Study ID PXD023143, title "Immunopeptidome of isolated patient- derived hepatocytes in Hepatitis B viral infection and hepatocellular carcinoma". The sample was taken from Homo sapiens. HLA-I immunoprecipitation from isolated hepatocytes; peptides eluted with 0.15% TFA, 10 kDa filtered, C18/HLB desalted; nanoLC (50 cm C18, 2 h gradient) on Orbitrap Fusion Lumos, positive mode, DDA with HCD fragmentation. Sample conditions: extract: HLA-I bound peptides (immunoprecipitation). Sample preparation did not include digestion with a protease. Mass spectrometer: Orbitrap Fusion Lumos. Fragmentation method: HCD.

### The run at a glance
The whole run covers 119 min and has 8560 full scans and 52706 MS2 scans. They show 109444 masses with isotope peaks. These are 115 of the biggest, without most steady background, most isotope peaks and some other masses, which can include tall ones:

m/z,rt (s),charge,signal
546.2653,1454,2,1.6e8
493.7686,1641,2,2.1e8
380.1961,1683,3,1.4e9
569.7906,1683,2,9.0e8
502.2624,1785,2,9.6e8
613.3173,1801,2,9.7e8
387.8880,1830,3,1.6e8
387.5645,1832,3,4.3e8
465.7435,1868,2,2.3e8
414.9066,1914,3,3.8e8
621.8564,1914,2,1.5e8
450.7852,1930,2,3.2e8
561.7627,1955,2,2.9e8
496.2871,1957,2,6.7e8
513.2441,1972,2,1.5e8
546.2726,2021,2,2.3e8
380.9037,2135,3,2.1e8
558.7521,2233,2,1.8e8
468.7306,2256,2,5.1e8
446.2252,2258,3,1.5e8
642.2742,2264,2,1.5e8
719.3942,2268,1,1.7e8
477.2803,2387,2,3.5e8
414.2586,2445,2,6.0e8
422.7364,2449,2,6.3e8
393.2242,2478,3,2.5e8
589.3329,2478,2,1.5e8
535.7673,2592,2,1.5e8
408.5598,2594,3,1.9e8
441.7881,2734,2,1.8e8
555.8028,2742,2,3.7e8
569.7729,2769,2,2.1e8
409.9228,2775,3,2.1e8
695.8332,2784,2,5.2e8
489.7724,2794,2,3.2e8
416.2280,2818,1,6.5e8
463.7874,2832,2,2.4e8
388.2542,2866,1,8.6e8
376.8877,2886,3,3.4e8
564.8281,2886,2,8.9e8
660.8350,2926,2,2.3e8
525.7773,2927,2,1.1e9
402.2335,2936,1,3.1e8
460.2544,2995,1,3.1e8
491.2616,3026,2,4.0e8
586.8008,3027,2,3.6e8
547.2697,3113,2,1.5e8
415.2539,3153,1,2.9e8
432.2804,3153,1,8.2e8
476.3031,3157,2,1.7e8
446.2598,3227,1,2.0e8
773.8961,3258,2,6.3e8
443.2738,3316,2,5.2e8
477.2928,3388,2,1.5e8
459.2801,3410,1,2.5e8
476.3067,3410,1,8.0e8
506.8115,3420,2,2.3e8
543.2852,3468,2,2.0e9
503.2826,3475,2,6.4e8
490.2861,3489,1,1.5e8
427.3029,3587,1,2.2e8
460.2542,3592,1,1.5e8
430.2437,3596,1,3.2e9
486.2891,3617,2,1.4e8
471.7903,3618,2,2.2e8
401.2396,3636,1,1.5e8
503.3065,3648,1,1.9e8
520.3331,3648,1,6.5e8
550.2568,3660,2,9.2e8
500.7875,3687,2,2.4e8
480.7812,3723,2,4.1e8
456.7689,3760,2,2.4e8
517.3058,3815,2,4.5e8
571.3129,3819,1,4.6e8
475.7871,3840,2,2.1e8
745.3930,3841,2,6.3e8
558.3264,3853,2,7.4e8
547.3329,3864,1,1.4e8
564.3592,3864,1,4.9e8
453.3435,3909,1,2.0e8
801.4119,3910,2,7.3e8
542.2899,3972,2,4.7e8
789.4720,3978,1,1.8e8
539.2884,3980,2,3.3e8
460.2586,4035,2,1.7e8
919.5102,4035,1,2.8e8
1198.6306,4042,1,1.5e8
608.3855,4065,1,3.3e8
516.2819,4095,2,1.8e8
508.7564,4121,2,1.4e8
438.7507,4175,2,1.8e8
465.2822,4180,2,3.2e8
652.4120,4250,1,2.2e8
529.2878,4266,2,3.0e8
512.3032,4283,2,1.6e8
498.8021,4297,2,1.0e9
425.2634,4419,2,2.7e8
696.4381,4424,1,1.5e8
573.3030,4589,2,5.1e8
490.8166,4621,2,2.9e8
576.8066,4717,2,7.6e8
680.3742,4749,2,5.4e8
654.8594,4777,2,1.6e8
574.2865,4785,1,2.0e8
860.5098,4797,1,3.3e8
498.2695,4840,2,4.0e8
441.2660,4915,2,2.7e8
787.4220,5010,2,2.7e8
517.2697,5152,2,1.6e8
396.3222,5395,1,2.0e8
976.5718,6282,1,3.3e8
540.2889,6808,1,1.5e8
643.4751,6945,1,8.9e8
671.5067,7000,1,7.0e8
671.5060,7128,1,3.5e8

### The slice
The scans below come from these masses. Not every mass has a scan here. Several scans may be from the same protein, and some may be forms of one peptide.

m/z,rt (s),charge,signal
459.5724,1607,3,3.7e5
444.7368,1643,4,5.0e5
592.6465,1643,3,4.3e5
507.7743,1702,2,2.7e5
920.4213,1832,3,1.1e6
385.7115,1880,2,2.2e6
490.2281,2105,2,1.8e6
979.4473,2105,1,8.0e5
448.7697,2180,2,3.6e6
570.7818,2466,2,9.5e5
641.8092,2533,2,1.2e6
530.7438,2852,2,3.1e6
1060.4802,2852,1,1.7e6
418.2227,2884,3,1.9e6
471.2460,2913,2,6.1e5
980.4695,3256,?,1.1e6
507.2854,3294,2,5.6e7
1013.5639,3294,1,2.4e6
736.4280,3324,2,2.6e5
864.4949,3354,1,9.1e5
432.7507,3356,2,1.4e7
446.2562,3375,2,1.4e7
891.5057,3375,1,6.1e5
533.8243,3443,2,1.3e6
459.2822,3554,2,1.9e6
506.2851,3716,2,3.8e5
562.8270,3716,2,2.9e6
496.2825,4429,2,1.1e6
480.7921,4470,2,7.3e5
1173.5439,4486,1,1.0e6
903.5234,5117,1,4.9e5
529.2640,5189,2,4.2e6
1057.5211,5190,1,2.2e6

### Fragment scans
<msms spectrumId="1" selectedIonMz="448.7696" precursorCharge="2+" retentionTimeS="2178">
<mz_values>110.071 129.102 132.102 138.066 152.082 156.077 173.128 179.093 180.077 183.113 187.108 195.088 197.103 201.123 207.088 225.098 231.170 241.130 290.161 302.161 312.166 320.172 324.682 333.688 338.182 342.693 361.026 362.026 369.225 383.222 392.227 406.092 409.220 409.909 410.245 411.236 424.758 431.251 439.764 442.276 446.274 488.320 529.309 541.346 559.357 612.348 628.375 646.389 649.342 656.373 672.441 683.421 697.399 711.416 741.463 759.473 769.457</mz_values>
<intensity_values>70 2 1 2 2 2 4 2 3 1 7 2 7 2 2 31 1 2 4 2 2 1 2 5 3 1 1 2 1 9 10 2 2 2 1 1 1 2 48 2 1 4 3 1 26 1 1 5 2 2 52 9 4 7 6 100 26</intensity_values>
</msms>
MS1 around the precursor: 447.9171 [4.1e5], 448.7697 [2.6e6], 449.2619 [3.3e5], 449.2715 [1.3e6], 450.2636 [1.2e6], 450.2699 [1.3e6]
Possible identities: {"HSIATRVI": 0.99}
Annotation: 132.102 is y1, 231.170 is y2, 488.320 is y4, 559.357 is y5, 672.441 is y6, 759.473 is y7, 225.098 is b2, 338.182 is b3, 409.220 is b4, 333.688 is b6(2+), 383.222 is b7(2+), 541.346 is y5-H2O, 741.463 is y7-H2O, 207.088 is b2-H2O, 320.172 is b3-H2O, 649.342 is b6-NH3, 324.682 is b6-H2O(2+), 197.103 is a2, 439.764 is precursor-H2O(2+), 173.128 is SI-CO internal, 183.113 is SI-H2O internal, 201.123 is SI internal, 442.276 is IATR internal, 110.071 is imm. H

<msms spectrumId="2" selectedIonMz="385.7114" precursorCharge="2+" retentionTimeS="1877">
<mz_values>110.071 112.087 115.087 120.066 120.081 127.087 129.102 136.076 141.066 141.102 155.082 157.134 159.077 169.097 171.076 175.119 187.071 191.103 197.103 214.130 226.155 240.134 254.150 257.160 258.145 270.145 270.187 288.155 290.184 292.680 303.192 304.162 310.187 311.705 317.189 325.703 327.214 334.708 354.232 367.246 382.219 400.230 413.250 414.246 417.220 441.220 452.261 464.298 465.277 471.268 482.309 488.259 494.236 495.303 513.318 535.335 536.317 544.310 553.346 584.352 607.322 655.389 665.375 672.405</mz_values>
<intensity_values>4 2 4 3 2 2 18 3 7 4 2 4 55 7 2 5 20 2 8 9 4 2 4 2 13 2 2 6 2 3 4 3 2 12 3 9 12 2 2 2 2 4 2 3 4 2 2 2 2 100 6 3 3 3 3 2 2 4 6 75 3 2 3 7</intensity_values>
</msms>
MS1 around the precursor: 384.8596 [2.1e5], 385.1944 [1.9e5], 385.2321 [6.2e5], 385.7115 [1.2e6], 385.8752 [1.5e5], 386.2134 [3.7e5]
Possible identities: {"DALGRPAA": 0.95}
Annotation: 258.145 is y3, 414.246 is y4, 471.268 is y5, 584.352 is y6, 292.680 is y6(2+), 655.389 is y7, 187.071 is b2, 240.134 is y3-H2O, 159.077 is a2, 141.102 is PA-CO internal, 169.097 is PA internal, 214.130 is GR internal, 327.214 is LGR internal, 382.219 is GRPA internal, 112.087 is imm. R-NH3

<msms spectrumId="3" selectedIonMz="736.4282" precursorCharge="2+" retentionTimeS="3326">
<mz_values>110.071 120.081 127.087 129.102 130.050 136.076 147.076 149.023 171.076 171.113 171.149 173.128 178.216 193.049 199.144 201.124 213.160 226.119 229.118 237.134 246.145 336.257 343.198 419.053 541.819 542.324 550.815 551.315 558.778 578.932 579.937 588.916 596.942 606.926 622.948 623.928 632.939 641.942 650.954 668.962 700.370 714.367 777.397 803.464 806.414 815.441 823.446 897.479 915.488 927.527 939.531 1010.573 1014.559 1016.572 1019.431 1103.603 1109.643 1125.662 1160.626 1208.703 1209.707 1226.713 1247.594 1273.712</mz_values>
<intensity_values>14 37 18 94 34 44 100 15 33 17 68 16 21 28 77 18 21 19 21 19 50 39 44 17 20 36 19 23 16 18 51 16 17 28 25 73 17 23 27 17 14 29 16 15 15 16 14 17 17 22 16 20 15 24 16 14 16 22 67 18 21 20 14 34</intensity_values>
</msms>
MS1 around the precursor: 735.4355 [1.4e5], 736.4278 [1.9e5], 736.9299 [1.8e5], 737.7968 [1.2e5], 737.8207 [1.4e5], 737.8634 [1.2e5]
Possible identities: {"VVLGSGGVGKSALTVQ": 0.99}
Annotation: 147.076 is y1, 246.145 is y2, 803.464 is y8, 1016.572 is y11, 1103.603 is y12, 1160.626 is y13, 1273.712 is y14, 199.144 is b2, 1125.662 is b13, 1226.713 is b14, 130.050 is y1-NH3, 229.118 is y2-NH3, 1208.703 is b14-H2O, 171.149 is a2, 1209.707 is b14-H2O iso1

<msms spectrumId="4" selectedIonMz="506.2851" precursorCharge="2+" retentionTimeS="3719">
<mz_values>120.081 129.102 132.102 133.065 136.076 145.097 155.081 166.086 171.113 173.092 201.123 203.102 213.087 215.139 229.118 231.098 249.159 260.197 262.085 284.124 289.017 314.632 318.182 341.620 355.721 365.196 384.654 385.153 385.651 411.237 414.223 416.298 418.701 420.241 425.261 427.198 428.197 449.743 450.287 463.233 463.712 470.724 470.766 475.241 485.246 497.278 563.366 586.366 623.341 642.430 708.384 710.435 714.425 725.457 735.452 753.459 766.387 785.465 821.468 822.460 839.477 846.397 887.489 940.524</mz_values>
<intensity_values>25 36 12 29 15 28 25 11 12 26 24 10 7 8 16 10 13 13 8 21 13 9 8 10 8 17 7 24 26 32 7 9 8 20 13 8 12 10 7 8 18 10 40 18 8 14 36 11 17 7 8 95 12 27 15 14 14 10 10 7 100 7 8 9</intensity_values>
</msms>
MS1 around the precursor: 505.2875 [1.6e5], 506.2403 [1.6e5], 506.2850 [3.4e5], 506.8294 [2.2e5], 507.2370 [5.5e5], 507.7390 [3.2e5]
Possible identities: {"ATEFFRKL": 0.99}
Annotation: 132.102 is y1, 260.197 is y2, 416.298 is y3, 563.366 is y4, 710.435 is y5, 355.721 is y5(2+), 839.477 is y6, 420.241 is y6(2+), 940.524 is y7, 470.766 is y7(2+), 173.092 is b2, 821.468 is y6-H2O, 411.237 is y6-H2O(2+), 155.081 is b2-H2O, 284.124 is b3-H2O, 145.097 is a2, 497.278 is precursor-H2O(2+), 203.102 is TE-CO internal, 213.087 is TE-H2O internal, 231.098 is TE internal, 120.081 is imm. F

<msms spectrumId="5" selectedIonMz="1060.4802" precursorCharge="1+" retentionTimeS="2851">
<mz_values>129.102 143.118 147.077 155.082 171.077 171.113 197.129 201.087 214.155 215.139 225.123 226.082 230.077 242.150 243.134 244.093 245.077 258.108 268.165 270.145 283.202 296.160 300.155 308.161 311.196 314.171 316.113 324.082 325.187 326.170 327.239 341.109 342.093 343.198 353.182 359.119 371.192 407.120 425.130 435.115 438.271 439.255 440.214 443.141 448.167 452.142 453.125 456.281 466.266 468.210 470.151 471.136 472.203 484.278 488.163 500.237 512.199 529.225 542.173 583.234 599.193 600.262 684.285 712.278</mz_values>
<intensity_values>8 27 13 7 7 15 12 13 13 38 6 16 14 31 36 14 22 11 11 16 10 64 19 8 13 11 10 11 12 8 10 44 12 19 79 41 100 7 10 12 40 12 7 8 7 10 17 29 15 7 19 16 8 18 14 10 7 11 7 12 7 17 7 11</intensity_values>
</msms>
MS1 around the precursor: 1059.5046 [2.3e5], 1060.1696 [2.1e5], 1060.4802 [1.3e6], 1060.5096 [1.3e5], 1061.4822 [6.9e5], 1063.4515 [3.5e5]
Possible identities: {"EIAGIENDEA": 0.99}
Annotation: 448.167 is y4, 243.134 is b2, 314.171 is b3, 371.192 is b4, 484.278 is b5, 201.087 is y2-H2O, 316.113 is y3-H2O, 466.266 is b5-H2O, 215.139 is a2, 343.198 is a4, 456.281 is a5

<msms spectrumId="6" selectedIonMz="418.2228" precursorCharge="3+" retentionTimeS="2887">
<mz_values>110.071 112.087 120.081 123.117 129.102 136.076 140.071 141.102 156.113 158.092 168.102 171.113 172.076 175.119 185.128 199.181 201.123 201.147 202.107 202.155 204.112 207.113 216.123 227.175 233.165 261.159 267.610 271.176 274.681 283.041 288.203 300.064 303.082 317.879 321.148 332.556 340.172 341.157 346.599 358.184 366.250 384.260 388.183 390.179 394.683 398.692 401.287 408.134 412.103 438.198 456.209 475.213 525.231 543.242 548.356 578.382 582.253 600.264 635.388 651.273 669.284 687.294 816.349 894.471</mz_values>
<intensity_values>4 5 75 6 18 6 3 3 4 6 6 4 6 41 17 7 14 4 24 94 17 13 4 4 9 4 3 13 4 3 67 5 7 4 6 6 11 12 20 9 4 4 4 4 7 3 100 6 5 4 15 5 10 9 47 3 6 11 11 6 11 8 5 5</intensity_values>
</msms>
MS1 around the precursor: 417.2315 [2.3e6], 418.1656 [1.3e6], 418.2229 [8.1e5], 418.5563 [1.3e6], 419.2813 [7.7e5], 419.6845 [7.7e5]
Possible identities: {"ETKDSGSFLLR": 0.99}
Annotation: 175.119 is y1, 288.203 is y2, 401.287 is y3, 201.147 is y3(2+), 548.356 is y4, 274.681 is y4(2+), 635.388 is y5, 894.471 is y8, 158.092 is y1-NH3, 271.176 is y2-NH3, 384.260 is y3-NH3, 456.209 is b4-H2O, 543.242 is b5-H2O, 600.264 is b6-H2O, 687.294 is b7-H2O, 199.181 is LL-CO internal, 227.175 is LL internal, 233.165 is FL-CO internal, 261.159 is FL internal, 388.183 is KDSG internal, 112.087 is imm. R-NH3, 120.081 is imm. F

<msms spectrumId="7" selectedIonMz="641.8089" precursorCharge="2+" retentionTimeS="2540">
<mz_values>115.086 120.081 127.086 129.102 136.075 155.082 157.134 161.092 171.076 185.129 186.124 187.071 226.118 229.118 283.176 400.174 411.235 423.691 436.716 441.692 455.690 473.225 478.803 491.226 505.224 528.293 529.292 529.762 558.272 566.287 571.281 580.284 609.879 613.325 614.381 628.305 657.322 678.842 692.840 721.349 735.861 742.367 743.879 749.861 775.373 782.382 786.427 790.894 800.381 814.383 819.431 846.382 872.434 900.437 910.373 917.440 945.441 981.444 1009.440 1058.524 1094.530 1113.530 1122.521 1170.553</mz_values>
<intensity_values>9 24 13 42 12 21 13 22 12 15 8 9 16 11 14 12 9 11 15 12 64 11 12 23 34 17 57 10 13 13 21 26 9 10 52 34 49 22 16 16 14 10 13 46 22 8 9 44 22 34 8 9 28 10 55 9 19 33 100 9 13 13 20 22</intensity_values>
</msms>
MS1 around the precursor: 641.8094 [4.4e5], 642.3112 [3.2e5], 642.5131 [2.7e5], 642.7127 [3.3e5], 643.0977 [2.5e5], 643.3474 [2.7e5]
Possible identities: {"M(+15.99)GYEREQVIAA": 0.50}
Annotation: 161.092 is y2, 910.373 is b7, 455.690 is b7(2+), 1009.440 is b8, 505.224 is b8(2+), 1122.521 is b9, 945.441 is b8-CH4SO, 1058.524 is b9-CH4SO, 981.444 is a8, 1094.530 is a9, 136.075 is imm. Y

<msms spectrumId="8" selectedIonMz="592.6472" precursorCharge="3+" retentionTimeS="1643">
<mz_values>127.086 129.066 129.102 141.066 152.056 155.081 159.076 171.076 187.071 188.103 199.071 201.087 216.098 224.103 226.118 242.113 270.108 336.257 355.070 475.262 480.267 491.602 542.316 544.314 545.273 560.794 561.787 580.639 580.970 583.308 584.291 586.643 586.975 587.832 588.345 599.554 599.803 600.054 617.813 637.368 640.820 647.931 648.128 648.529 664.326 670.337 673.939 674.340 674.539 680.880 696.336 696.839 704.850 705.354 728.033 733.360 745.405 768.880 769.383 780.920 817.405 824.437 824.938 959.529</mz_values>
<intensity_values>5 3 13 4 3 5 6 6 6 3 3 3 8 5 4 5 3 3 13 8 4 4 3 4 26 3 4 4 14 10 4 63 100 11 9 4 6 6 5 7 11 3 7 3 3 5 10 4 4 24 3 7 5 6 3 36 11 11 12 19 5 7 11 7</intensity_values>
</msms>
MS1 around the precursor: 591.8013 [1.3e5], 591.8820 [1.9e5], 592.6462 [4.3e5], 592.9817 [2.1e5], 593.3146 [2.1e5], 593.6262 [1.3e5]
Possible identities: {"QSAESVSKGGEKLGRTAA": 0.99}
Annotation: 475.262 is y5, 588.345 is y6, 959.529 is y10, 480.267 is y10(2+), 544.314 is y11(2+), 587.832 is y12(2+), 637.368 is y13(2+), 680.880 is y14(2+), 745.405 is y15(2+), 780.920 is y16(2+), 824.437 is y17(2+), 216.098 is b2, 817.405 is b8, 199.071 is b2-NH3, 270.108 is b3-NH3, 188.103 is a2, 586.643 is precursor-H2O(3+), 586.975 is precursor-NH3(3+), 141.066 is SA-H2O internal, 159.076 is SA internal, 187.071 is GE internal, 201.087 is AE internal, 824.938 is y17(2+) iso1

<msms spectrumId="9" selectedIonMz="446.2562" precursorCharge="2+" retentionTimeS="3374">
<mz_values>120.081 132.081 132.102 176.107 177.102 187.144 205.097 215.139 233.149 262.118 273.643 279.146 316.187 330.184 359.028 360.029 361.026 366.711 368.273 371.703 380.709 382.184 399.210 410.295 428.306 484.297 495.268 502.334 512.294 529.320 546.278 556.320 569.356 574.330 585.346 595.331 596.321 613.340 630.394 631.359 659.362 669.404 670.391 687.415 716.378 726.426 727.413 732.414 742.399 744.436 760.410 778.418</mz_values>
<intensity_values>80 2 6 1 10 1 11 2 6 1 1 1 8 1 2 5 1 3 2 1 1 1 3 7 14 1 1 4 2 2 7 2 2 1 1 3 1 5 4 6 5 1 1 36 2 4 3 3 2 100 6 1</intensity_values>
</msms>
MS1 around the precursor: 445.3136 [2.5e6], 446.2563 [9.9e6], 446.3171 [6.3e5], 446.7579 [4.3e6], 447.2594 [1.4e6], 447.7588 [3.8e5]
Possible identities: {"FGGQRLTL": 0.99}
Annotation: 132.102 is y1, 233.149 is y2, 502.334 is y4, 630.394 is y5, 687.415 is y6, 744.436 is y7, 205.097 is b2, 262.118 is b3, 546.278 is b5, 273.643 is b5(2+), 659.362 is b6, 330.184 is b6(2+), 760.410 is b7, 380.709 is b7(2+), 215.139 is y2-H2O, 669.404 is y6-H2O, 670.391 is y6-NH3, 726.426 is y7-H2O, 727.413 is y7-NH3, 742.399 is b7-H2O, 371.703 is b7-H2O(2+), 177.102 is a2, 732.414 is a7, 399.210 is GGQR internal, 120.081 is imm. F

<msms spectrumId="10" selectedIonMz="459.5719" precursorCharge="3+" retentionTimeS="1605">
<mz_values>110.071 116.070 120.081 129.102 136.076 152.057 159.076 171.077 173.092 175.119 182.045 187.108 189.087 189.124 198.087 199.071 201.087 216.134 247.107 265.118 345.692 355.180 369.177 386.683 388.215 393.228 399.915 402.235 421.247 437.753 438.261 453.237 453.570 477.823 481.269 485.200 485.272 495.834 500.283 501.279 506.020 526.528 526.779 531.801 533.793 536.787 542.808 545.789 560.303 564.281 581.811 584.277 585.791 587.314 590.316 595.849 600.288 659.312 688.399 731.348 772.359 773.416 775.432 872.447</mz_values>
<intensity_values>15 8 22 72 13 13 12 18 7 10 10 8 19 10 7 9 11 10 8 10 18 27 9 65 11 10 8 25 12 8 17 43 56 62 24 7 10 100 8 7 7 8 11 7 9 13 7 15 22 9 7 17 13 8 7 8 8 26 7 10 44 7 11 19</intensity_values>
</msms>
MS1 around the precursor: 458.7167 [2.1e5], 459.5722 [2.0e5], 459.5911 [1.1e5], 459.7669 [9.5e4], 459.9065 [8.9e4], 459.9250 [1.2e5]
Against scan 8, the neutral mass is about 399.23 Da lighter. Shifted by that mass, divided by the ion's charge: scan 8's y6 to 189.124 (y2 here), y10 to 560.303 (y6 here), y12(2+) to 388.215 (y8(2+) here), y13(2+) to 437.753 (y9(2+) here), y14(2+) to 481.269 (y10(2+) here).
Possible identities: {"QSAESVSKGGEKLG": 0.99}
Annotation: 189.124 is y2, 560.303 is y6, 688.399 is y7, 775.432 is y8, 388.215 is y8(2+), 437.753 is y9(2+), 481.269 is y10(2+), 545.789 is y11(2+), 485.272 is y5-H2O, 536.787 is y11-H2O(2+), 198.087 is b2-H2O, 199.071 is b2-NH3, 485.200 is b5-H2O, 585.791 is b12-H2O(2+), 453.570 is precursor-H2O(3+), 402.235 is SVSK internal

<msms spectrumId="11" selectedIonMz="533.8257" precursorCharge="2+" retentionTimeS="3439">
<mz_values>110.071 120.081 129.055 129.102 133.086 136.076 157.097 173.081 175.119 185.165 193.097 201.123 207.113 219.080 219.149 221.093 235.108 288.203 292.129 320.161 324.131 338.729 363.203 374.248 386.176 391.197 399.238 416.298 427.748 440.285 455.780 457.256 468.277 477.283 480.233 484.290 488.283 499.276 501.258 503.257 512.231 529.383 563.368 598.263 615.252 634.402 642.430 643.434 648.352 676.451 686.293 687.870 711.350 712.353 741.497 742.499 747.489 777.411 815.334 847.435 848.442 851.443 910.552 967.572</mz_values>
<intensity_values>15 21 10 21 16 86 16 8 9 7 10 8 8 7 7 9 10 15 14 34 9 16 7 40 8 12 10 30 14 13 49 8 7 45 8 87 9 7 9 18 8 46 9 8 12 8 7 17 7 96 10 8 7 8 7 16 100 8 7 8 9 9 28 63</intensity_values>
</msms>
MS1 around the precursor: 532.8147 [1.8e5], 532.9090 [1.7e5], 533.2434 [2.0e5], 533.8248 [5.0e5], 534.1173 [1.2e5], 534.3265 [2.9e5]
Possible identities: {"VGYAFIKRI": 0.99}
Annotation: 288.203 is y2, 416.298 is y3, 529.383 is y4, 676.451 is y5, 338.729 is y5(2+), 747.489 is y6, 374.248 is y6(2+), 910.552 is y7, 455.780 is y7(2+), 967.572 is y8, 484.290 is y8(2+), 157.097 is b2, 320.161 is b3, 391.197 is b4, 468.277 is b8(2+), 129.102 is a2, 363.203 is a4, 193.097 is GY-CO internal, 207.113 is YA-CO internal, 221.093 is GY internal, 235.108 is YA internal, 292.129 is GYA internal, 120.081 is imm. F, 136.076 is imm. Y

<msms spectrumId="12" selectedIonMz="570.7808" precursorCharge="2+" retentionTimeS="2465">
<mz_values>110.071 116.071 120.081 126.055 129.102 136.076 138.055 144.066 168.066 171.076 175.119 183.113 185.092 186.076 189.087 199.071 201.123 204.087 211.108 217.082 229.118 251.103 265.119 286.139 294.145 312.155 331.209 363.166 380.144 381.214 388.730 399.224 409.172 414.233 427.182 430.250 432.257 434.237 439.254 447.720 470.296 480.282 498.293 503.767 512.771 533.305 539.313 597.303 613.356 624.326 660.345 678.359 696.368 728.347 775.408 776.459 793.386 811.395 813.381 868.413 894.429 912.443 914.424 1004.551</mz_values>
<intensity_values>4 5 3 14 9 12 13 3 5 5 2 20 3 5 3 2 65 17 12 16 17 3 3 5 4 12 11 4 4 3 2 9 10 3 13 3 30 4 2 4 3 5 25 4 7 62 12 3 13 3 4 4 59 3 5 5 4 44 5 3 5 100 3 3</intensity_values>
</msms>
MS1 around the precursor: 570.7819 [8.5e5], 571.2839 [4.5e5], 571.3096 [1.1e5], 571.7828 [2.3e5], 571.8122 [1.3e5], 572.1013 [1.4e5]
Possible identities: {"EVTDYTTGRV": 0.99}
Annotation: 331.209 is y3, 432.257 is y4, 533.305 is y5, 696.368 is y6, 811.395 is y7, 912.443 is y8, 229.118 is b2, 678.359 is y6-H2O, 793.386 is y7-H2O, 894.429 is y8-H2O, 447.720 is y8-H2O(2+), 211.108 is b2-H2O, 312.155 is b3-H2O, 427.182 is b4-H2O, 201.123 is a2, 189.087 is TD-CO internal, 199.071 is TD-H2O internal, 217.082 is TD internal, 265.119 is YT internal, 380.144 is TDY internal, 136.076 is imm. Y

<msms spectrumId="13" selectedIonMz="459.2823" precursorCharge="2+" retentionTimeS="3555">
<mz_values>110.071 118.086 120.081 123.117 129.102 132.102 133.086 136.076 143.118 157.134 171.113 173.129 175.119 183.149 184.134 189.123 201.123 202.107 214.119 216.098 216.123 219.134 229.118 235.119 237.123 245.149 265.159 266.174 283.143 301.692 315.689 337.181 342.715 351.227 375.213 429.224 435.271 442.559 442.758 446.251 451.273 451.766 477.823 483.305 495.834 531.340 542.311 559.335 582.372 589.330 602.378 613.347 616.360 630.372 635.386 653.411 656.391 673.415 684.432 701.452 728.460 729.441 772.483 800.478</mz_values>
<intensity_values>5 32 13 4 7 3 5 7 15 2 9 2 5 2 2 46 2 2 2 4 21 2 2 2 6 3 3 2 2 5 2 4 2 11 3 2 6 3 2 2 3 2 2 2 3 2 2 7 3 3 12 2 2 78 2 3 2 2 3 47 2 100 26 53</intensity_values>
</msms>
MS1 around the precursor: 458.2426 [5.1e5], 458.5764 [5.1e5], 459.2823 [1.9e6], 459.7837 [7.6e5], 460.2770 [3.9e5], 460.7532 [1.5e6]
Possible identities: {"FARALAVAV": 0.99}
Annotation: 118.086 is y1, 189.123 is y2, 375.213 is b3, 446.251 is b4, 559.335 is b5, 630.372 is b6, 315.689 is b6(2+), 729.441 is b7, 800.478 is b8, 171.113 is y2-H2O, 429.224 is b4-NH3, 542.311 is b5-NH3, 613.347 is b6-NH3, 531.340 is a5, 602.378 is a6, 772.483 is a8, 120.081 is imm. F

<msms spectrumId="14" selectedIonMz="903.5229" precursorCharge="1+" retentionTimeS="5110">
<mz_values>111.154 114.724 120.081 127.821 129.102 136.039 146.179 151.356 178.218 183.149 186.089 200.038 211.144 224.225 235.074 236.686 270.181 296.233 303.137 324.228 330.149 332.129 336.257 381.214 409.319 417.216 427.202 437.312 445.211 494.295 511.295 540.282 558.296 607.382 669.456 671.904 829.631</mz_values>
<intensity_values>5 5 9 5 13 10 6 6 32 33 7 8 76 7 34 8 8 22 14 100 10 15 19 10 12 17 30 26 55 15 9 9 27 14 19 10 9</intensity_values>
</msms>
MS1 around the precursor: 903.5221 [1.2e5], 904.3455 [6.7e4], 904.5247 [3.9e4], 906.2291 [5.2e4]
Possible identities: {"SM(+15.99)PLIITI": 0.95}
Annotation: 669.456 is y6, 235.074 is b2, 332.129 is b3, 445.211 is b4, 558.296 is b5, 381.214 is b4-CH4SO, 427.202 is b4-H2O, 494.295 is b5-CH4SO, 540.282 is b5-H2O, 607.382 is b6-CH4SO, 417.216 is a4, 324.228 is PLI internal, 437.312 is PLII internal

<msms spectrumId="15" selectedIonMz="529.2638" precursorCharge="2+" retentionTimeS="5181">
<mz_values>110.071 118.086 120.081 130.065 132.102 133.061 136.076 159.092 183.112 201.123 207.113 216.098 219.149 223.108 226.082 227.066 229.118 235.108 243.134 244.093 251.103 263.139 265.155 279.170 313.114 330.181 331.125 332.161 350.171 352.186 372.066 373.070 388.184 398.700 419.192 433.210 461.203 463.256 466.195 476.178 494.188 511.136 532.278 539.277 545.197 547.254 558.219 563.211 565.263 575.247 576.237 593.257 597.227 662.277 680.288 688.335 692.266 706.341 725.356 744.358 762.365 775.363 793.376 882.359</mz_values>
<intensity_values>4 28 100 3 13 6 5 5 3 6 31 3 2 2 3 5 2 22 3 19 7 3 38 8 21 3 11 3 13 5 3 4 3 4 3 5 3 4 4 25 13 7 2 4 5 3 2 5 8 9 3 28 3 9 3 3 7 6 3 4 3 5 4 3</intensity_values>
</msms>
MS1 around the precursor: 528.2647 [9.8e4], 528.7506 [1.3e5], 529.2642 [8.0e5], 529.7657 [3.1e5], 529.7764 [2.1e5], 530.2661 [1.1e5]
Possible identities: {"DQSYVISFV": 0.99}
Annotation: 118.086 is y1, 265.155 is y2, 352.186 is y3, 244.093 is b2, 331.125 is b3, 494.188 is b4, 593.257 is b5, 706.341 is b6, 793.376 is b7, 226.082 is b2-H2O, 227.066 is b2-NH3, 313.114 is b3-H2O, 476.178 is b4-H2O, 575.247 is b5-H2O, 688.335 is b6-H2O, 775.363 is b7-H2O, 216.098 is a2, 466.195 is a4, 565.263 is a5, 183.112 is IS-H2O internal, 201.123 is IS internal, 207.113 is SF-CO internal, 223.108 is SY-CO internal, 235.108 is SF internal, 251.103 is SY internal, 263.139 is YV internal, 332.161 is SYV-H2O internal, 350.171 is SYV internal, 463.256 is SYVI internal, 120.081 is imm. F, 136.076 is imm. Y

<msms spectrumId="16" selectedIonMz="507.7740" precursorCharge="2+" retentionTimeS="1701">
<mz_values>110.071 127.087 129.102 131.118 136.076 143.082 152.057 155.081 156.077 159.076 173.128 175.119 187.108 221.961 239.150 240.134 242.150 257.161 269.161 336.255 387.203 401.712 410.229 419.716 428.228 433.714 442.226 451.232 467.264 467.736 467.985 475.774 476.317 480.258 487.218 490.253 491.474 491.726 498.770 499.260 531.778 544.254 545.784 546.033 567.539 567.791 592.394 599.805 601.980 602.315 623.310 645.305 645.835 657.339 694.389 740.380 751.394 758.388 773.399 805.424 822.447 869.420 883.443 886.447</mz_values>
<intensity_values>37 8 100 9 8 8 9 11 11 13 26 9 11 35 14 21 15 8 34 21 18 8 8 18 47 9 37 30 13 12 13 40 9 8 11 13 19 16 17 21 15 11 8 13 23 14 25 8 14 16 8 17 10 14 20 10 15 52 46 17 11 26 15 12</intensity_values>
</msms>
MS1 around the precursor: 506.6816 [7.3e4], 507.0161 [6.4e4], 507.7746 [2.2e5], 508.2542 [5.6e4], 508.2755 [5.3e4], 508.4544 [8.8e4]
Possible identities: {"KQTLM(+15.99)QHI": 0.99}
Annotation: 269.161 is y2, 544.254 is y4, 657.339 is y5, 758.388 is y6, 886.447 is y7, 257.161 is b2, 883.443 is b7, 442.226 is b7(2+), 480.258 is y4-CH4SO, 694.389 is y6-CH4SO, 740.380 is y6-H2O, 822.447 is y7-CH4SO, 869.420 is y7-NH3, 239.150 is b2-H2O, 240.134 is b2-NH3, 433.714 is b7-NH3(2+), 475.774 is precursor-CH4SO(2+), 498.770 is precursor-H2O(2+), 499.260 is precursor-NH3(2+), 110.071 is imm. H

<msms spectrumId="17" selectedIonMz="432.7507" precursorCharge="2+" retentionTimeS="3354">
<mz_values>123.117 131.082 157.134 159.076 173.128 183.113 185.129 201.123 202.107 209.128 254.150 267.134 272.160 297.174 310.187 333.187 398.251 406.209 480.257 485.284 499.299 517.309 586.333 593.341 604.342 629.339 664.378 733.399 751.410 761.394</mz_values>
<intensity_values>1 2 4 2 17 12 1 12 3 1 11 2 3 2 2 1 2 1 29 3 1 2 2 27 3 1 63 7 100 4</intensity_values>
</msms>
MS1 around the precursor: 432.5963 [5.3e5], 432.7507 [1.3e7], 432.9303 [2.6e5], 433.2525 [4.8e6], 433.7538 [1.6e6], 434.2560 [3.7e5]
Possible identities: {"ISALGRTF": 0.99}
Annotation: 267.134 is y2, 480.257 is y4, 593.341 is y5, 297.174 is y5(2+), 664.378 is y6, 751.410 is y7, 201.123 is b2, 272.160 is b3, 406.209 is y3-NH3, 733.399 is y7-H2O, 183.113 is b2-H2O, 254.150 is b3-H2O, 173.128 is a2, 131.082 is SA-CO internal, 157.134 is AL-CO internal, 159.076 is SA internal, 185.129 is AL internal, 398.251 is ALGR internal

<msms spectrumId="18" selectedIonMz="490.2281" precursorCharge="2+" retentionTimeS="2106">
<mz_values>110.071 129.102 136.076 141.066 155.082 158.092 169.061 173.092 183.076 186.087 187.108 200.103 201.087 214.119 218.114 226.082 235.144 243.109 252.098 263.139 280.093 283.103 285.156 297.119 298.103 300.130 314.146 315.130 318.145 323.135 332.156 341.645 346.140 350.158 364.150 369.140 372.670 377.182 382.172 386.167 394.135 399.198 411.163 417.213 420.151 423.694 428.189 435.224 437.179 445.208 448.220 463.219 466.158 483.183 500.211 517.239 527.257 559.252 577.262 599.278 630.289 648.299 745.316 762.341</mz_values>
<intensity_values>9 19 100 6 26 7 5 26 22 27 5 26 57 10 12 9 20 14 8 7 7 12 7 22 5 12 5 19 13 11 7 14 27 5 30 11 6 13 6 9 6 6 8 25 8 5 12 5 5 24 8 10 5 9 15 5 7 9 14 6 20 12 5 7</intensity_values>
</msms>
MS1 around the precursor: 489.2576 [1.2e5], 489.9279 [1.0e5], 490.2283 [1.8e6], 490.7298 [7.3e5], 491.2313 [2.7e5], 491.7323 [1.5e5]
Possible identities: {"EAYVNANQA": 0.99}
Annotation: 218.114 is y2, 332.156 is y3, 517.239 is y5, 201.087 is b2, 364.150 is b3, 463.219 is b4, 577.262 is b5, 648.299 is b6, 762.341 is b7, 200.103 is y2-H2O, 314.146 is y3-H2O, 315.130 is y3-NH3, 386.167 is y4-NH3, 500.211 is y5-NH3, 599.278 is y6-NH3, 183.076 is b2-H2O, 346.140 is b3-H2O, 445.208 is b4-H2O, 559.252 is b5-H2O, 630.289 is b6-H2O, 745.316 is b7-NH3, 173.092 is a2, 435.224 is a4, 158.092 is NA-CO internal, 186.087 is NA internal, 214.119 is VN internal, 235.144 is YV-CO internal, 243.109 is NQ internal, 263.139 is YV internal, 285.156 is VNA internal, 300.130 is NAN internal, 377.182 is YVN internal, 399.198 is VNAN internal, 428.189 is NANQ internal, 448.220 is AYVN internal, 136.076 is imm. Y

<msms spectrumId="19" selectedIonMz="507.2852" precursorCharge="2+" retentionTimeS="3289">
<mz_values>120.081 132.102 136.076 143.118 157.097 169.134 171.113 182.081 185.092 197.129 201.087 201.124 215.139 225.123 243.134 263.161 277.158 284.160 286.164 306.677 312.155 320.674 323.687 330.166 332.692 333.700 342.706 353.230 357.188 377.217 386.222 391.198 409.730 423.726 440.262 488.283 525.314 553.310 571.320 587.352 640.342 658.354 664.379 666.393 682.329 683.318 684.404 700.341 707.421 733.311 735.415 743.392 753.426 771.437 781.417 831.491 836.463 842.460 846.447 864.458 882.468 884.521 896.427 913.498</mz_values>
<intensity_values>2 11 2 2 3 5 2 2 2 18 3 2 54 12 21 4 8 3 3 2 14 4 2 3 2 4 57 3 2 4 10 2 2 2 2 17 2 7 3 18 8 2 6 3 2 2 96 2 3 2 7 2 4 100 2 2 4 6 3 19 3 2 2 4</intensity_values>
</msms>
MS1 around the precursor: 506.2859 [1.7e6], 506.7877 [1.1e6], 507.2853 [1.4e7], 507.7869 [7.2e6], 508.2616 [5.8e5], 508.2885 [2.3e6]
Possible identities: {"ELSPVRAEL": 0.99}
Annotation: 132.102 is y1, 488.283 is y4, 587.352 is y5, 684.404 is y6, 342.706 is y6(2+), 771.437 is y7, 386.222 is y7(2+), 884.521 is y8, 243.134 is b2, 330.166 is b3, 753.426 is b7, 377.217 is b7(2+), 882.468 is b8, 666.393 is y6-H2O, 333.700 is y6-H2O(2+), 225.123 is b2-H2O, 312.155 is b3-H2O, 664.379 is b6-H2O, 332.692 is b6-H2O(2+), 735.415 is b7-H2O, 864.458 is b8-H2O, 215.139 is a2, 157.097 is SP-CO internal, 169.134 is PV-CO internal, 185.092 is SP internal, 197.129 is PV internal, 201.087 is AE internal, 201.124 is LS internal, 284.160 is SPV internal, 353.230 is PVR internal, 357.188 is RAE internal, 440.262 is SPVR internal, 553.310 is PVRAE internal

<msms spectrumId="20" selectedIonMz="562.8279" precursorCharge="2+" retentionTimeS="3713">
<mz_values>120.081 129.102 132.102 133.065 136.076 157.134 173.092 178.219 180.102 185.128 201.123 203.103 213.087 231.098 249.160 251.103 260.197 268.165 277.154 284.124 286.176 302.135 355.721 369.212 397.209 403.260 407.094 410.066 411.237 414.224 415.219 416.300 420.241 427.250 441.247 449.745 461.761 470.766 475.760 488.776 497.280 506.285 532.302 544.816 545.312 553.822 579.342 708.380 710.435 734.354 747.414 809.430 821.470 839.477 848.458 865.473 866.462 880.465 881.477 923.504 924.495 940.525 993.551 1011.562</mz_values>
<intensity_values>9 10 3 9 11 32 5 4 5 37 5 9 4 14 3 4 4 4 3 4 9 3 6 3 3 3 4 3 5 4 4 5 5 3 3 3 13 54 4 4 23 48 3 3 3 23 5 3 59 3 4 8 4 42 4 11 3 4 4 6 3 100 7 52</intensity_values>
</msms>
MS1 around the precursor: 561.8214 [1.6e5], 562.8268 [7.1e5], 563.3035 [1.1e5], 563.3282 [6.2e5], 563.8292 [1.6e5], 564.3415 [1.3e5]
Against scan 4, the neutral mass is about 113.09 Da heavier. Shared peaks include that scan's y2, y3, y5, y5(2+), y6, y6(2+), y7 and y7(2+). Moved by the same mass: scan 4's b2 to 286.176 (b3 here).
Possible identities: {"IATEFFRKL": 0.99}
Annotation: 132.102 is y1, 260.197 is y2, 416.300 is y3, 710.435 is y5, 355.721 is y5(2+), 839.477 is y6, 420.241 is y6(2+), 940.525 is y7, 470.766 is y7(2+), 1011.562 is y8, 506.285 is y8(2+), 185.128 is b2, 286.176 is b3, 415.219 is b4, 993.551 is b8, 497.280 is b8(2+), 821.470 is y6-H2O, 411.237 is y6-H2O(2+), 923.504 is y7-NH3, 461.761 is y7-H2O(2+), 268.165 is b3-H2O, 397.209 is b4-H2O, 157.134 is a2, 553.822 is precursor-H2O(2+), 173.092 is AT internal, 203.103 is TE-CO internal, 213.087 is TE-H2O internal, 231.098 is TE internal, 284.124 is ATE-H2O internal, 302.135 is ATE internal, 579.342 is FFRK internal, 120.081 is imm. F

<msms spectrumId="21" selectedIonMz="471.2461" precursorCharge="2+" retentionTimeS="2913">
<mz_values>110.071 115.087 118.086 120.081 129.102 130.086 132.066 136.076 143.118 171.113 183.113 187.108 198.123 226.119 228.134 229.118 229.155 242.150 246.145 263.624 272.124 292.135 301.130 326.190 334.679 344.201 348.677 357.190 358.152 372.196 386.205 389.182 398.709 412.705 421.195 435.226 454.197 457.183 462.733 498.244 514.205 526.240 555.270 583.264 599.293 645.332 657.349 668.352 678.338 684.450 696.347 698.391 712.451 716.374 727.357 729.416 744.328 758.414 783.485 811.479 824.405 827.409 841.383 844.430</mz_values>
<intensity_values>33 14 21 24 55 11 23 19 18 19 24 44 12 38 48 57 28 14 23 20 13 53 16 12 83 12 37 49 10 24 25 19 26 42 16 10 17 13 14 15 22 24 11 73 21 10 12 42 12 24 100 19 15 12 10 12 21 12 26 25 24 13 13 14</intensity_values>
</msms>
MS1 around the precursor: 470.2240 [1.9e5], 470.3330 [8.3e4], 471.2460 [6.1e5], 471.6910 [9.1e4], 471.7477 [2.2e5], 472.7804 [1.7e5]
Possible identities: {"PQYHGLQV": 0.99}
Annotation: 118.086 is y1, 246.145 is y2, 716.374 is y6, 844.430 is y7, 226.119 is b2, 389.182 is b3, 526.240 is b4, 263.624 is b4(2+), 583.264 is b5, 292.135 is b5(2+), 696.347 is b6, 348.677 is b6(2+), 824.405 is b7, 412.705 is b7(2+), 228.134 is y2-H2O, 229.118 is y2-NH3, 827.409 is y7-NH3, 678.338 is b6-H2O, 198.123 is a2, 498.244 is a4, 555.270 is a5, 668.352 is a6, 462.733 is precursor-NH3(2+), 143.118 is GL-CO internal, 171.113 is GL internal, 242.150 is LQ internal, 301.130 is YH internal, 358.152 is YHG internal, 110.071 is imm. H, 136.076 is imm. Y

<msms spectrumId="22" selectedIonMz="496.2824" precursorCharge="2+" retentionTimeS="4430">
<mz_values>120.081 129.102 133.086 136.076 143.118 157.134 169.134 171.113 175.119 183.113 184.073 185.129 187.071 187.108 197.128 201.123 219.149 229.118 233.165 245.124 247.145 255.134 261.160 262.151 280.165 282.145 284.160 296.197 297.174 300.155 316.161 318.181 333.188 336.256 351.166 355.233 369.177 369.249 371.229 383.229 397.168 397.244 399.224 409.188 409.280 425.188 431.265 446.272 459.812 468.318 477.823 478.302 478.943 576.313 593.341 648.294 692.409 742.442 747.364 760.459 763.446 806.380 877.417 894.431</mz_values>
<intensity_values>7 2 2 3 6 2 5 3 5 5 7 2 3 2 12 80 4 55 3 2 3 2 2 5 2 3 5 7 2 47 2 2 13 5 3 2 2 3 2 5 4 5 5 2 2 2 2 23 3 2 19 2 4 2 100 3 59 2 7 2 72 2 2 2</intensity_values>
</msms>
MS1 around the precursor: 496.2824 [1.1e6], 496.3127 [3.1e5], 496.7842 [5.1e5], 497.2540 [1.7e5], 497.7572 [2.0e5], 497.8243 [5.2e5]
Possible identities: {"DLAVFLASR": 0.99}
Annotation: 175.119 is y1, 262.151 is y2, 333.188 is y3, 446.272 is y4, 593.341 is y5, 297.174 is y5(2+), 692.409 is y6, 763.446 is y7, 229.118 is b2, 300.155 is b3, 399.224 is b4, 245.124 is y2-NH3, 316.161 is y3-NH3, 576.313 is y5-NH3, 282.145 is b3-H2O, 201.123 is a2, 371.229 is a4, 143.118 is AV-CO internal, 157.134 is LA-CO internal, 171.113 is AV internal, 185.129 is LA internal, 219.149 is VF-CO internal, 233.165 is FL-CO internal, 247.145 is VF internal, 261.160 is FL internal, 318.181 is AVF internal, 431.265 is LAVF internal, 120.081 is imm. F

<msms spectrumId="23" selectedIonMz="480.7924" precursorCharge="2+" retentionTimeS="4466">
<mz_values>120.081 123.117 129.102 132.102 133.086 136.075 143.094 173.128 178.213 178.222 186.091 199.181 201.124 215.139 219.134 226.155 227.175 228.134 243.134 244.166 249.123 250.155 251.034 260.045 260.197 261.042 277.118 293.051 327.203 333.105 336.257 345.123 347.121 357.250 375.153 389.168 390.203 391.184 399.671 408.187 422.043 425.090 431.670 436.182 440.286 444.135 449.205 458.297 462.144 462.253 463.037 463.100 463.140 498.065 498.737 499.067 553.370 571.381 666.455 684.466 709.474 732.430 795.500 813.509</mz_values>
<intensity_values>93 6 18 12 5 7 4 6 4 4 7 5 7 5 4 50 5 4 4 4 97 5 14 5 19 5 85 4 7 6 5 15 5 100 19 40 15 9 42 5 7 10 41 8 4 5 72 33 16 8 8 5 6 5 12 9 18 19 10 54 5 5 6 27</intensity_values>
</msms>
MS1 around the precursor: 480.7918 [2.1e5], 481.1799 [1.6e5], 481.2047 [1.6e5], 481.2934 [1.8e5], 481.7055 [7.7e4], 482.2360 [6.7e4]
Possible identities: {"FEILTPKI": 0.99}
Annotation: 132.102 is y1, 260.197 is y2, 357.250 is y3, 458.297 is y4, 571.381 is y5, 684.466 is y6, 813.509 is y7, 277.118 is b2, 390.203 is b3, 440.286 is y4-H2O, 553.370 is y5-H2O, 666.455 is y6-H2O, 795.500 is y7-H2O, 249.123 is a2, 199.181 is IL-CO internal, 215.139 is LT internal, 226.155 is PK internal, 227.175 is IL internal, 243.134 is EI internal, 327.203 is TPK internal, 120.081 is imm. F

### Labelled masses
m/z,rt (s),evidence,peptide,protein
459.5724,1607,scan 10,QSAESVSKGGEKLG,TIMM44
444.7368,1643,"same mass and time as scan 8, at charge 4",QSAESVSKGGEKLGRTAA,TIMM44
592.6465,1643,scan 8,QSAESVSKGGEKLGRTAA,TIMM44
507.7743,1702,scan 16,KQTLM(+15.99)QHI,UBR5
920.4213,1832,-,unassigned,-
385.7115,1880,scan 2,DALGRPAA,RASIP1
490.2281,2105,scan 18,EAYVNANQA,MCMBP
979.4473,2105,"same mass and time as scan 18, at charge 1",EAYVNANQA,MCMBP
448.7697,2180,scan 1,HSIATRVI,MED23
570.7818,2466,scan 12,EVTDYTTGRV,ACSL4
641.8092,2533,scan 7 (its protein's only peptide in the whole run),M(+15.99)GYEREQVIAA (uncertain),"RAD23B, if the peptide is right (rests on one peptide)"
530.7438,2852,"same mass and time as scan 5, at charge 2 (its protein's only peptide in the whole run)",EIAGIENDEA,CLTA (rests on one peptide)
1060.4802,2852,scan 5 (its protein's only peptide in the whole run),EIAGIENDEA,CLTA (rests on one peptide)
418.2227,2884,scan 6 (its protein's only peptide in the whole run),ETKDSGSFLLR,DIPK2A (rests on one peptide)
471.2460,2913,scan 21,PQYHGLQV,AMN
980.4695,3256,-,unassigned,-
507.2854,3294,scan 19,ELSPVRAEL,MCMBP
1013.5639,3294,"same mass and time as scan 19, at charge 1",ELSPVRAEL,MCMBP
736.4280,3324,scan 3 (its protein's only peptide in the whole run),VVLGSGGVGKSALTVQ,RAP1A (or a close relative) (rests on one peptide)
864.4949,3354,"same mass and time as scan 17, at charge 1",ISALGRTF,AMN
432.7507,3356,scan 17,ISALGRTF,AMN
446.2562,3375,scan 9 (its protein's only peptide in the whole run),FGGQRLTL,NFKBIA (rests on one peptide)
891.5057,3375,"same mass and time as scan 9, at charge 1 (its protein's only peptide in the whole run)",FGGQRLTL,NFKBIA (rests on one peptide)
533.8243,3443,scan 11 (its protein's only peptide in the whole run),VGYAFIKRI,GIPC2 (rests on one peptide)
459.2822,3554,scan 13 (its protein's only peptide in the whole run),FARALAVAV,ROBO4 (rests on one peptide)
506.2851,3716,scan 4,ATEFFRKL,RASIP1
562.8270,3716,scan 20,IATEFFRKL,RASIP1
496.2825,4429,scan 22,DLAVFLASR,AMN
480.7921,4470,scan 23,FEILTPKI,GUCY1A1
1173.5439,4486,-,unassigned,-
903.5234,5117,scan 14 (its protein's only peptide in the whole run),SM(+15.99)PLIITI,PODXL (rests on one peptide)
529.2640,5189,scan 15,DQSYVISFV,ACSL4
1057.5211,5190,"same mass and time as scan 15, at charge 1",DQSYVISFV,ACSL4

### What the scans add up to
- Scans 2, 4 and 20: 3 peptides of Ras-interacting protein 1 (RASIP1, Q5U651). These scans cover residues 206-213 and 824-832 of its 963 residues.
- Scans 8 and 10: 2 peptides of Mitochondrial import inner membrane translocase subunit TIM44 (TIMM44, O43615). These scans cover residues 158-175 of its 452 residues.
- Scans 12 and 15: 2 peptides of Long-chain-fatty-acid--CoA ligase 4 (ACSL4, O60488). These scans cover residues 479-488 and 608-616 of its 711 residues.
- Scans 17, 21 and 22: 3 peptides of Protein amnionless (AMN, Q9BXJ7). These scans cover residues 166-173, 178-186 and 282-289 of its 453 residues.
- Scans 18 and 19: 2 peptides of Mini-chromosome maintenance complex-binding protein (MCMBP, Q9BTE3). These scans cover residues 143-151 and 343-351 of its 642 residues.